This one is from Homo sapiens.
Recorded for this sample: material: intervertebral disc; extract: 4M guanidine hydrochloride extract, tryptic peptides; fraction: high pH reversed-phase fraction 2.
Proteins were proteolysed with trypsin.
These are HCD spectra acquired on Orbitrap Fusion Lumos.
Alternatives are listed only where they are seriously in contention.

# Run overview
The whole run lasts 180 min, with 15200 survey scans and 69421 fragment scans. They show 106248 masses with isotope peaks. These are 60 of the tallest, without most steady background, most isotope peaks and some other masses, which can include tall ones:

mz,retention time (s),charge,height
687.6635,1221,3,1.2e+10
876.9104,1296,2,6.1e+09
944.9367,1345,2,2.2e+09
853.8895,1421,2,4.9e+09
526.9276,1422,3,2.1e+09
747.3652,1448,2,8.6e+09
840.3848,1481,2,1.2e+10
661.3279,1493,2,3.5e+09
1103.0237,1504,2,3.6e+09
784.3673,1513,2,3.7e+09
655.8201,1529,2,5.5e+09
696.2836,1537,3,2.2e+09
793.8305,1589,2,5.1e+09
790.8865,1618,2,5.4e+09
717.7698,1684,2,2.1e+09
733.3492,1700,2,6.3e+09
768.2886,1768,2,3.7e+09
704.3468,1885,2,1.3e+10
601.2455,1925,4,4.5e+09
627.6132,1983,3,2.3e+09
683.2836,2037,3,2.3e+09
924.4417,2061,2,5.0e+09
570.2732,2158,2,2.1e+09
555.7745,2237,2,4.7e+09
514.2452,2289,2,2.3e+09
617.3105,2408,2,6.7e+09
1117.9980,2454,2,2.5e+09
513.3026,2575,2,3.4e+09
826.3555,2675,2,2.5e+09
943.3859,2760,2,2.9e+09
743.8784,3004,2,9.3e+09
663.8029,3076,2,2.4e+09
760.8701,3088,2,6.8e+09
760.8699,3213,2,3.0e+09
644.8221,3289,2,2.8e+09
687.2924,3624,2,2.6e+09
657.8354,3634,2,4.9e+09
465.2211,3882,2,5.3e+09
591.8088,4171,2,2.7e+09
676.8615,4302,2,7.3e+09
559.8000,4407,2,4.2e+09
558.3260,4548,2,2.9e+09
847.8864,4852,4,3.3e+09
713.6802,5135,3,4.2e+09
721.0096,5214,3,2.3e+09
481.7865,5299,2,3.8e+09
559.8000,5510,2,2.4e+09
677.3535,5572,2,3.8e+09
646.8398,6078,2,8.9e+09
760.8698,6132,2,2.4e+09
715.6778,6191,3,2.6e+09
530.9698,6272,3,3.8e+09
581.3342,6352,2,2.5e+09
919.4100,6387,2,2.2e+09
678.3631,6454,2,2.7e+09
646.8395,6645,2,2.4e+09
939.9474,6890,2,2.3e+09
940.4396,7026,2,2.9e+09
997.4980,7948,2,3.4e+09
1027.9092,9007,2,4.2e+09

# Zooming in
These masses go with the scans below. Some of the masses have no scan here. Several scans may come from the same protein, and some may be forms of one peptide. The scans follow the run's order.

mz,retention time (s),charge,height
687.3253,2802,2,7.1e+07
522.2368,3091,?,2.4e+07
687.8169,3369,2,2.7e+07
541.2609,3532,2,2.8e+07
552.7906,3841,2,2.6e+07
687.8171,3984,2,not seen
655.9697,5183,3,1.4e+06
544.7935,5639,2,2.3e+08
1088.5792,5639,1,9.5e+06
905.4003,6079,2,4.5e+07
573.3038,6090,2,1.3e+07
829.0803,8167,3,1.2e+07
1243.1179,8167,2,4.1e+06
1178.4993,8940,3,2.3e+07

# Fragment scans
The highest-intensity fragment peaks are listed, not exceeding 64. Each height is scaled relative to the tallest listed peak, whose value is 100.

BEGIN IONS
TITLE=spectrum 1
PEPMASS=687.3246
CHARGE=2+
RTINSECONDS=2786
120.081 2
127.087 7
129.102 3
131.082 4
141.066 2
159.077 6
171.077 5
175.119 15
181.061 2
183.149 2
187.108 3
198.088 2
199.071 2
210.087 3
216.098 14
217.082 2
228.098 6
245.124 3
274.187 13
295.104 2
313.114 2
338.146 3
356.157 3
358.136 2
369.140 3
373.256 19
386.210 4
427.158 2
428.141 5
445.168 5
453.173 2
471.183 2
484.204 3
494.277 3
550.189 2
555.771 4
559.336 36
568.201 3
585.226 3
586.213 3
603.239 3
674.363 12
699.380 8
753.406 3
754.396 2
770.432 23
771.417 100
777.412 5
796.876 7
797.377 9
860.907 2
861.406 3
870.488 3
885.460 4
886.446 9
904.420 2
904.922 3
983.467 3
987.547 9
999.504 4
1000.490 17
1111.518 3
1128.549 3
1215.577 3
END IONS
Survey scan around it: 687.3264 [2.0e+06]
Putative IDs: {"GTSQNDPN(+0.98)WVVR": "99%"}
Protein: Thrombospondin-1 (THBS1, P07996)
Annotation: a2 (131.082), b2-H2O (141.066), b2 (159.077), y1 (175.119), internal SQ-H2O (198.088), internal SQ (216.098), b3-H2O (228.098), y2 (274.187), b4-H2O (356.157), internal QND (358.136), y3 (373.256), y6++ (386.210), internal SQND (445.168), b5-NH3 (471.183), y9-H2O++ (555.771), y4 (559.336), b6-H2O (585.226), b6-NH3 (586.213), b6 (603.239), y5 (674.363), y6-NH3 (754.396), y6 (771.417), y7 (886.446), y8-NH3 (983.467), y8 (1000.490), y9-NH3 (1111.518), y9 (1128.549), y10 (1215.577)

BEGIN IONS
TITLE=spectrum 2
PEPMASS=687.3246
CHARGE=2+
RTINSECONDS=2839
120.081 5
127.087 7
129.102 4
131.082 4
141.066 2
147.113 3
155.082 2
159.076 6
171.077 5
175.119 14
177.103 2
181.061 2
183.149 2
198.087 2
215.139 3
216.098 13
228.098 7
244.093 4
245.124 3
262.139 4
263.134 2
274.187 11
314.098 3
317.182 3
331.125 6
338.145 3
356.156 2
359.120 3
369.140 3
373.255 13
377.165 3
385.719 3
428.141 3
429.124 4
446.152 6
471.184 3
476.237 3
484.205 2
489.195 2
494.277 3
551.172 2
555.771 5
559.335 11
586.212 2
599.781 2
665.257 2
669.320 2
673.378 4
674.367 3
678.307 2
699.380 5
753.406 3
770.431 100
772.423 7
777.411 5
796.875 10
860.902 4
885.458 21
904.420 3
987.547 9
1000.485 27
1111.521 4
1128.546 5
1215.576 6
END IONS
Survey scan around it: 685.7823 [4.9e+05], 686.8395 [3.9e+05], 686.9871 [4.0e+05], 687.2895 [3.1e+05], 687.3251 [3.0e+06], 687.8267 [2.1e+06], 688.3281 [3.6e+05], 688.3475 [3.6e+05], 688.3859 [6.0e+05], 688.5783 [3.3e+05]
Same precursor as scan 1. A modification may sit on another residue here, which would move the fragments between the two sites. The peaks in common include scan 1's b2, y1, y2, y3, y4, y8, y9 and y10.
Putative IDs: {"GTSQN(+0.98)DPNWVVR": "99%"}
Protein: Thrombospondin-1 (THBS1, P07996)
Annotation: a2 (131.082), b2-H2O (141.066), b2 (159.076), y1 (175.119), internal SQ-H2O (198.087), internal SQ (216.098), b3-H2O (228.098), internal QN(+0.98) (244.093), y2 (274.187), internal SQN(+0.98) (331.125), b4-H2O (356.156), internal QN(+0.98)D (359.120), y3 (373.255), y6++ (385.719), internal SQN(+0.98)D (446.152), b5-H2O (471.184), b5 (489.195), y9-H2O++ (555.771), y4 (559.335), b6-H2O (586.212), y10-NH3++ (599.781), y5 (673.378), y6-NH3 (753.406), y6 (770.431), y7 (885.458), y8 (1000.485), y9-NH3 (1111.521), y9 (1128.546), y10 (1215.576)

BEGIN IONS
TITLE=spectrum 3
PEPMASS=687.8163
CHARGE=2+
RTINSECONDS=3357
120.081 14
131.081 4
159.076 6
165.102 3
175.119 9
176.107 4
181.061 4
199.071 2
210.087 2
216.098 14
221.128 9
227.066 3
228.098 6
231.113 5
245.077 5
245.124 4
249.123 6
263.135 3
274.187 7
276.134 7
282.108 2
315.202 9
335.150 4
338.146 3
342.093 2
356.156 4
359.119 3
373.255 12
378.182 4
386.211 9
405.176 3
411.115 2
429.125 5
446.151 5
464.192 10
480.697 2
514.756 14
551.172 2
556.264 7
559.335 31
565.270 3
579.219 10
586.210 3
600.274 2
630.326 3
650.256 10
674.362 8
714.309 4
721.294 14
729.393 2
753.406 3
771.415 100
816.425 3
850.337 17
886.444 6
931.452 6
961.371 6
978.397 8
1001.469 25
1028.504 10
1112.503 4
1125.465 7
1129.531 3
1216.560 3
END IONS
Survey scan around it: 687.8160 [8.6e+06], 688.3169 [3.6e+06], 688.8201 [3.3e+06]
Against scan 1, this peptide measures about 0.98 Da heavier. Recurring here: that scan's y1, y2, y3, y4, y5, y6, y6++ and y7. Shifted by that mass: scan 1's y8 to 1001.469, y9 to 1129.531, y10 to 1216.560.
Putative IDs: {"GTSQN(+0.98)DPN(+0.98)WVVR": "99%"}
Protein: Thrombospondin-1 (THBS1, P07996)
Annotation: a2 (131.081), b2 (159.076), y1 (175.119), internal SQ (216.098), b3-H2O (228.098), y2 (274.187), b4-H2O (356.156), internal QN(+0.98)D (359.119), y3 (373.255), y6++ (386.211), internal SQN(+0.98)D (446.151), y9-H2O++ (556.264), y4 (559.335), y9++ (565.270), b6-H2O (586.210), y10-NH3++ (600.274), y5 (674.362), y6 (771.415), y7 (886.444), y8 (1001.469), y9-NH3 (1112.503), y9 (1129.531), y10 (1216.560)

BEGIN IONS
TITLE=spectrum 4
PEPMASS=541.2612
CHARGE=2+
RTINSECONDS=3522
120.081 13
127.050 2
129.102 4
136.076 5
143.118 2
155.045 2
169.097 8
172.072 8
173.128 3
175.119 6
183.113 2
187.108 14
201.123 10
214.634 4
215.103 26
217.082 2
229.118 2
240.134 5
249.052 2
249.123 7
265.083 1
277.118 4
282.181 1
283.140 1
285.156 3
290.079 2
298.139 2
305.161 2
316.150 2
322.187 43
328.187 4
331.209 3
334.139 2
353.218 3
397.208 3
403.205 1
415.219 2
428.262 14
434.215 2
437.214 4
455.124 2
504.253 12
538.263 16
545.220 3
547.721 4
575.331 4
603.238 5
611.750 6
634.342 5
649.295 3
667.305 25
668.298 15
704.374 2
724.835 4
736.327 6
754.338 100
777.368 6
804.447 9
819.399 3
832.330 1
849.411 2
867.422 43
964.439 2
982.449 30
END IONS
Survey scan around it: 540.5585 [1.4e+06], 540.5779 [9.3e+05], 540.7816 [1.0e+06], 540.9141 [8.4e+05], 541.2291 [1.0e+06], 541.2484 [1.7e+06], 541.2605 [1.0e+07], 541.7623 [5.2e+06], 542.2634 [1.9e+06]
Putative IDs: {"VDISETDFR": "99%"}
Protein: Thrombospondin-1 (THBS1, P07996)
Annotation: imm(F) (120.081), internal IS-CO (173.128), y1 (175.119), internal IS-H2O (183.113), a2 (187.108), internal IS (201.123), b2 (215.103), internal SE (217.082), internal DI (229.118), internal DIS-H2O (298.139), y2-NH3 (305.161), internal DIS (316.150), y2 (322.187), b3 (328.187), b4-H2O (397.208), b4 (415.219), y7++ (434.215), y3 (437.214), y4 (538.263), y5-H2O (649.295), y5 (667.305), y6-H2O (736.327), y6 (754.338), y7-H2O (849.411), y7 (867.422), y8-H2O (964.439), y8 (982.449)

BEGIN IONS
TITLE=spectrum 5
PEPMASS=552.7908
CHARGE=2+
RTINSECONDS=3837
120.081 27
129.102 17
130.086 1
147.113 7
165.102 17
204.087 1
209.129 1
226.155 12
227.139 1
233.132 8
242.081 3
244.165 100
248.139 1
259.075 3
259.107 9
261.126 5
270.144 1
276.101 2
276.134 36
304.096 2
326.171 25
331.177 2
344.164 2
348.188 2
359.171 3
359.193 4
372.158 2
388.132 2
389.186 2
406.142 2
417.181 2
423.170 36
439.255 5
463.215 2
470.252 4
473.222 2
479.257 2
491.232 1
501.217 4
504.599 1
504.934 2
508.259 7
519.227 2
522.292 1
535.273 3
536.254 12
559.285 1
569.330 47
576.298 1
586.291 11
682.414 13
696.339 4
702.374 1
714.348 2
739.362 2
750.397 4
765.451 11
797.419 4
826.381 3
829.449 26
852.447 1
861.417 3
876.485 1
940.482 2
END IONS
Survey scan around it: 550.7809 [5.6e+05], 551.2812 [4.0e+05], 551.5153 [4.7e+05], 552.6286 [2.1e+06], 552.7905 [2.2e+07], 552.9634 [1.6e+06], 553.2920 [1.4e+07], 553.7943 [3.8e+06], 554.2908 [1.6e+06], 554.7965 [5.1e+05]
Putative IDs: {"FQM(+15.99)IPLDPK": "99%"}
Protein: Thrombospondin-1 (THBS1, P07996)
Annotation: imm(F) (120.081), y1-H2O (129.102), y1-NH3 (130.086), y1 (147.113), y2-H2O (226.155), y2-NH3 (227.139), internal M(+15.99)I-CO (233.132), y2 (244.165), a2 (248.139), b2-NH3 (259.107), internal M(+15.99)I (261.126), internal QM(+15.99) (276.101), b2 (276.134), internal PLD (326.171), b3-CH4SO (359.171), y3 (359.193), internal QM(+15.99)I (389.186), b3-NH3 (406.142), b3 (423.170), internal IPLD (439.255), y8-H2O++ (470.252), y8++ (479.257), a4 (508.259), b4-NH3 (519.227), b4 (536.254), y5 (569.330), y6 (682.414), y7-CH4SO (765.451), b7-CH4SO (797.419), y7 (829.449), b7 (861.417), y8-NH3 (940.482)

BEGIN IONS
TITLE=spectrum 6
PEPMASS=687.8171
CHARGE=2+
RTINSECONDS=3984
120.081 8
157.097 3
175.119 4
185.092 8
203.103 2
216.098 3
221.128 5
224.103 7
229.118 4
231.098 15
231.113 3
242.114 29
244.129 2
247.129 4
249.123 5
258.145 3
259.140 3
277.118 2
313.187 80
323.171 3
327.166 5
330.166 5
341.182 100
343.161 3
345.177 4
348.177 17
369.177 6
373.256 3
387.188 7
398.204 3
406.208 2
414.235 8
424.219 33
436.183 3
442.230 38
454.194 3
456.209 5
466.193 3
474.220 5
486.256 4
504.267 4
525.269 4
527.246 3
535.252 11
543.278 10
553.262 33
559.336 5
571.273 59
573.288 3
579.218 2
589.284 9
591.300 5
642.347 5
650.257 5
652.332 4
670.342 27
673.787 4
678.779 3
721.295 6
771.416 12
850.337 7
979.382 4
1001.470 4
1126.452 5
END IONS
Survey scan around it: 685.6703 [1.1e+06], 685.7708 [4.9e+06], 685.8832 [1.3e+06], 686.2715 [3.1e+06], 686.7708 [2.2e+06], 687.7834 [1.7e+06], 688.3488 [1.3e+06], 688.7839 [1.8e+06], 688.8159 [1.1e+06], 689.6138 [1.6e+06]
Putative IDs: {"GTSQN(+0.98)DPN(+0.98)WVVR": "40%", "anything else": "60%"}
Protein: Thrombospondin-1 (THBS1, P07996), if the peptide is right
Annotation: y1 (175.119), y3 (373.256), y4 (559.336), y6 (771.416), y8 (1001.470)

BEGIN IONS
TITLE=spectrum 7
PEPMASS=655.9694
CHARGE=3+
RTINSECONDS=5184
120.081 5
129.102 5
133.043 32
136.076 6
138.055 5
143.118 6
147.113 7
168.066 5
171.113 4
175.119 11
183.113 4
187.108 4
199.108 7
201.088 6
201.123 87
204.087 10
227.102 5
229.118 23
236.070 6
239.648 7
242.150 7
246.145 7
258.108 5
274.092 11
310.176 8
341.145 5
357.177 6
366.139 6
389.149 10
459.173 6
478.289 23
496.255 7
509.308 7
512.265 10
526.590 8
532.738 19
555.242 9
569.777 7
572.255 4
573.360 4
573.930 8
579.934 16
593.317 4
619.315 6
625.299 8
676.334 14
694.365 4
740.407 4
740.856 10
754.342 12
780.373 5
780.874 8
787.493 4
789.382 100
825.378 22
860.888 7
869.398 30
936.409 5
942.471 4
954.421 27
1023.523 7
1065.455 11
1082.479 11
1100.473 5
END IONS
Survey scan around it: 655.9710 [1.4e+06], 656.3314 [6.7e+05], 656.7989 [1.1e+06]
Putative IDs: {"DIC(+57.02)PENVDISETDFRR": "99%"}
Protein: Thrombospondin-1 (THBS1, P07996)
Annotation: imm(F) (120.081), imm(C(cam)) (133.043), y1 (175.119), internal PE-CO (199.108), a2 (201.123), internal PE (227.102), b2 (229.118), y3++ (239.648), internal PEN (341.145), b3 (389.149), y3 (478.289), y8++ (512.265), y13+++ (526.590), internal PENVD (555.242), y9++ (569.777), y14+++ (579.934), y4 (593.317), y10++ (619.315), y11++ (676.334), y5 (694.365), y12++ (740.856), y13-H2O++ (780.373), y13-NH3++ (780.874), y13++ (789.382), y14-NH3++ (860.888), y14++ (869.398), y8 (1023.523)

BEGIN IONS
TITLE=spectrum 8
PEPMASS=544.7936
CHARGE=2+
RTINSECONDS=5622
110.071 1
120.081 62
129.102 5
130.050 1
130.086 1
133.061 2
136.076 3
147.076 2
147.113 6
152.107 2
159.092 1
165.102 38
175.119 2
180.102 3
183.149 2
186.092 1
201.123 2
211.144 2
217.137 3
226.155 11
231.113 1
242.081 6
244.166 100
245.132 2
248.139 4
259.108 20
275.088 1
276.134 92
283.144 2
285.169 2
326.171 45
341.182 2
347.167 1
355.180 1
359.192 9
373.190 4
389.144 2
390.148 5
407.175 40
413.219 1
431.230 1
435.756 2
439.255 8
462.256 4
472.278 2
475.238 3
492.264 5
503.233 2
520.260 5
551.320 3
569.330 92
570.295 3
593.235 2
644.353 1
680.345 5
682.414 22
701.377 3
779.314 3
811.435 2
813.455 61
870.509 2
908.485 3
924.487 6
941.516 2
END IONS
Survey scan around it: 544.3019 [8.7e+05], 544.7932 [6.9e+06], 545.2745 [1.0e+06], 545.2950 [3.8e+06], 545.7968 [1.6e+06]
Against scan 5, this peptide measures about 15.99 Da lighter. Shared peaks include scan 5's b2, y1, y2, y3, y5 and y6. Moved by the same mass: that scan's b3 to 407.175, b4 to 520.260, y7 to 813.455.
Putative IDs: {"FQMIPLDPK": "99%"}
Protein: Thrombospondin-1 (THBS1, P07996)
Annotation: imm(F) (120.081), y1-H2O (129.102), y1-NH3 (130.086), y1 (147.113), internal IP-CO (183.149), internal IP (211.144), internal MI-CO (217.137), y2-H2O (226.155), y2 (244.166), internal MI (245.132), a2 (248.139), b2-NH3 (259.108), b2 (276.134), y5++ (285.169), internal PLD (326.171), y3-H2O (341.182), y3 (359.192), internal QMI (373.190), b3-NH3 (390.148), b3 (407.175), internal IPLD (439.255), y8-H2O++ (462.256), y4 (472.278), a4 (492.264), b4-NH3 (503.233), b4 (520.260), y5-H2O (551.320), y5 (569.330), y6 (682.414), y7 (813.455), y8-NH3 (924.487), y8 (941.516)

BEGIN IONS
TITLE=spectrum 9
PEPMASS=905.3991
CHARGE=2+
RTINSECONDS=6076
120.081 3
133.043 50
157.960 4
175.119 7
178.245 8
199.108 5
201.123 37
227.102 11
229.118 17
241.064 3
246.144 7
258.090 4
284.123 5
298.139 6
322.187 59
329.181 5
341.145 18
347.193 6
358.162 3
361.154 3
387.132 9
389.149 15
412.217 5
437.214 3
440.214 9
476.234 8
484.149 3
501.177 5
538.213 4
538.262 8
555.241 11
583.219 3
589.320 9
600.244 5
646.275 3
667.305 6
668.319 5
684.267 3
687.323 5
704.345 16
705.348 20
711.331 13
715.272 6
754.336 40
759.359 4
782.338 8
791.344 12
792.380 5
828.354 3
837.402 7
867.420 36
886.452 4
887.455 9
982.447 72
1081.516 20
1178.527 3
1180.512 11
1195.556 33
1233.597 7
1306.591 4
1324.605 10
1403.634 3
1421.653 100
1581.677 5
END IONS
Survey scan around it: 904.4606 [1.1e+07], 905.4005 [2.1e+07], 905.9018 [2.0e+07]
Compared with scan 7, this peptide measures about 156.10 Da lighter. Recurring here: scan 7's b2, b3 and y1. Moved by the same mass, divided by the ion's charge: that scan's y3 to 322.187 (y2 here), y4 to 437.214 (y3 here), y5 to 538.262 (y4 here), y8 to 867.420 (y7 here), y13++ to 711.331 (y12++ here).
Putative IDs: {"DIC(+57.02)PENVDISETDFR": "99%"}
Protein: Thrombospondin-1 (THBS1, P07996)
Annotation: imm(F) (120.081), imm(C(cam)) (133.043), y1 (175.119), internal PE-CO (199.108), a2 (201.123), internal PE (227.102), b2 (229.118), internal C(+57.02)P (258.090), y2 (322.187), internal PEN (341.145), a3 (361.154), internal C(+57.02)PE (387.132), b3 (389.149), y3 (437.214), internal PENV (440.214), internal C(+57.02)PEN (501.177), y4 (538.262), internal PENVD (555.241), y5 (667.305), y12++ (711.331), y6 (754.336), y13-H2O++ (782.338), y13++ (791.344), b7 (828.354), y7 (867.420), y8 (982.447), y9 (1081.516), y10-NH3 (1178.527), y10 (1195.556), y11-H2O (1306.591), y11 (1324.605), y12-H2O (1403.634), y12 (1421.653), y13 (1581.677)

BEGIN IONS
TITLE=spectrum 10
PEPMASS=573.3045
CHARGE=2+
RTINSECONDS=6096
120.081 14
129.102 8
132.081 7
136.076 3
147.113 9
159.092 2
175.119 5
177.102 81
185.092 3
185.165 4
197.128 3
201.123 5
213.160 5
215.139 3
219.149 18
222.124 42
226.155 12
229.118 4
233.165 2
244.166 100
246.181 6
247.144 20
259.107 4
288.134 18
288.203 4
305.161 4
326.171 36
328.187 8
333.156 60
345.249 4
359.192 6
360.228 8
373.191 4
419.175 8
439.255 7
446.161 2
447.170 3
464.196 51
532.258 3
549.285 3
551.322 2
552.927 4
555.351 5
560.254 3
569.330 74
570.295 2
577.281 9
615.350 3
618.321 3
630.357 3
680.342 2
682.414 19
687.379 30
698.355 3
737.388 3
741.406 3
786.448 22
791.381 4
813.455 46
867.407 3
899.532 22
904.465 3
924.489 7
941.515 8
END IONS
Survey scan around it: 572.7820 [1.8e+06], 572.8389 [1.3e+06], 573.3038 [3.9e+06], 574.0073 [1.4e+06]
Relative to scan 8, this peptide measures about 57.02 Da heavier. The peaks in common include that scan's y1, y2, y3, y5, y6, y7 and y8. Shifted by that mass: scan 8's b2 to 333.156, b3 to 464.196, b4 to 577.281.
Putative IDs: {"(+57.02)-FQMIPLDPK": "85%", "anything else": "15%"}
Protein: Thrombospondin-1 (THBS1, P07996)
Annotation: imm(F) (120.081), y1-H2O (129.102), y1 (147.113), a1 (177.102), internal LD-CO (201.123), y2-H2O (226.155), internal LD (229.118), y2 (244.166), a2 (305.161), internal PLD (326.171), b2 (333.156), y3 (359.192), internal QMI (373.191), internal IPLD (439.255), b3-NH3 (447.170), b3 (464.196), a4 (549.285), y5-H2O (551.322), b4-NH3 (560.254), y5 (569.330), b4 (577.281), y6 (682.414), y7 (813.455), y8-NH3 (924.489), y8 (941.515)

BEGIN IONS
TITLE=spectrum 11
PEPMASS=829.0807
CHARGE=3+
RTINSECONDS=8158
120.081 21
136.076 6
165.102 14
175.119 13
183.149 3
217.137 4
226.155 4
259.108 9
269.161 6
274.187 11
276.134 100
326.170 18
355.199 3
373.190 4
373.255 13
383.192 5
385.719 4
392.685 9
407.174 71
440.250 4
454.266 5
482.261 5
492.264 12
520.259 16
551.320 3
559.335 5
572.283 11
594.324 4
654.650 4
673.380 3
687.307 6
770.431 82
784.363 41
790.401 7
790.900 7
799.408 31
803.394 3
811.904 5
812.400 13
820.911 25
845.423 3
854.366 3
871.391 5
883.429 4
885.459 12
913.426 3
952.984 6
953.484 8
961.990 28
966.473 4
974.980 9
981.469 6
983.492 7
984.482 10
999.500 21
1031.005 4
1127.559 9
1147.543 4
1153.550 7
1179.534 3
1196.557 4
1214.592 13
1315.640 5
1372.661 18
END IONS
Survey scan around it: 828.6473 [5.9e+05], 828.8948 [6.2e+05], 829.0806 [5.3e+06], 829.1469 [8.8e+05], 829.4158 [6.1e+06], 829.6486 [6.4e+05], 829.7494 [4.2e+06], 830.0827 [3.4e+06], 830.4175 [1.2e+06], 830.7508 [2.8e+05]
Relative to scan 8, the neutral mass is about 1396.65 Da heavier. Recurring here: that scan's b2, b3 and b4. Shifted by that mass, divided by the ion's charge: that scan's y5++ to 983.492 (y17++ here).
Putative IDs: {"FQMIPLDPK(+43.01)GTSQNDPNWVVR": "90%"}
Protein: Thrombospondin-1 (THBS1, P07996)
Annotation: imm(F) (120.081), y1 (175.119), b2-NH3 (259.108), internal PK(+43.01) (269.161), y2 (274.187), b2 (276.134), internal PLD (326.170), internal QMI (373.190), y3 (373.255), y6++ (385.719), b3 (407.174), a4 (492.264), b4 (520.259), y4 (559.335), internal PLDPK(+43.01) (594.324), y5 (673.380), y6 (770.431), y14-H2O++ (811.904), y14-NH3++ (812.400), y14++ (820.911), b7 (845.423), y7 (885.459), y17-NH3++ (974.980), y17++ (983.492), y8 (999.500), y9 (1127.559), b20-NH3++ (1147.543), y10 (1214.592), y11 (1315.640), y12 (1372.661)

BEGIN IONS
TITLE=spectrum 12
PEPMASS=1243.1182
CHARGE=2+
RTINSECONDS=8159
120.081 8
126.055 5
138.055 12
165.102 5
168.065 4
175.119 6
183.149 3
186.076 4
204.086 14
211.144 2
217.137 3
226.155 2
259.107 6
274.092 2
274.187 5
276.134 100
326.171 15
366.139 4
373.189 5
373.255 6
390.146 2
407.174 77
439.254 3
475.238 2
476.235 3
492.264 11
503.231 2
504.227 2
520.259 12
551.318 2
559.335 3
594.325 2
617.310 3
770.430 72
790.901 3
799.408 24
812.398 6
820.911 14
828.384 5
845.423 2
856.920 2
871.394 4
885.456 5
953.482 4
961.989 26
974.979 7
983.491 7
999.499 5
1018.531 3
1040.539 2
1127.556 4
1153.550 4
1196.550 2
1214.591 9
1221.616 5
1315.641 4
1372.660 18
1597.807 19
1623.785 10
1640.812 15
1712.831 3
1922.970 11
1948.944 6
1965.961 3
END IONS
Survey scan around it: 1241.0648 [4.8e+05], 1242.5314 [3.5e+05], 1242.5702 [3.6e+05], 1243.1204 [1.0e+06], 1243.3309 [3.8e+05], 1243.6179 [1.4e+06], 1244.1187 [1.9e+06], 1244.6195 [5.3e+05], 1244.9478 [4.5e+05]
Same neutral mass as scan 11, in a different charge state and at about the same time. The peaks in common include scan 11's y7, y8, y9, y10, y11, y12, y14++ and y17++.
Putative IDs: {"FQMIPLDPK(+43.01)GTSQNDPNWVVR": "90%"}
Protein: Thrombospondin-1 (THBS1, P07996)
Annotation: imm(F) (120.081), y1 (175.119), internal IP-CO (183.149), internal IP (211.144), b2-NH3 (259.107), y2 (274.187), b2 (276.134), internal PLD (326.171), internal QMI (373.189), y3 (373.255), b3-NH3 (390.146), b3 (407.174), internal IPLD (439.254), a4 (492.264), b4-NH3 (503.231), b4 (520.259), y4 (559.335), internal PLDPK(+43.01) (594.325), b5 (617.310), y6 (770.430), y14-NH3++ (812.398), y14++ (820.911), b7 (845.423), y7 (885.456), y17-NH3++ (974.979), y17++ (983.491), y8 (999.499), y9 (1127.556), y10 (1214.591), y11 (1315.641), y12 (1372.660), y14-NH3 (1623.785), y14 (1640.812), y17-NH3 (1948.944), y17 (1965.961)

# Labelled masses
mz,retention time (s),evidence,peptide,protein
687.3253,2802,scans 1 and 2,GTSQN(+0.98)DPNWVVR,THBS1
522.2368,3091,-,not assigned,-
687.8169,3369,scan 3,GTSQN(+0.98)DPN(+0.98)WVVR,THBS1
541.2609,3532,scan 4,VDISETDFR,THBS1
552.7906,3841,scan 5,FQM(+15.99)IPLDPK,THBS1
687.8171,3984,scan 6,GTSQN(+0.98)DPN(+0.98)WVVR (only a guess),"THBS1, if the peptide is right"
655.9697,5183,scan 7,DIC(+57.02)PENVDISETDFRR,THBS1
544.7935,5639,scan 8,FQMIPLDPK,THBS1
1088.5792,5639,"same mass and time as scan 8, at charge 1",FQMIPLDPK,THBS1
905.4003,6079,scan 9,DIC(+57.02)PENVDISETDFR,THBS1
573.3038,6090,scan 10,(+57.02)-FQMIPLDPK,THBS1
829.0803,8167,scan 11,FQMIPLDPK(+43.01)GTSQNDPNWVVR,THBS1
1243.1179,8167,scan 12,FQMIPLDPK(+43.01)GTSQNDPNWVVR,THBS1
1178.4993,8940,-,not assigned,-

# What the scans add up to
- Scans 1, 2, 3, 4, 5, 7, 8, 9, 10, 11 and 12: 6 peptides of Thrombospondin-1 (THBS1, P07996). These scans cover residues 944-980 of its 1170 residues. Scan 6 may belong here too.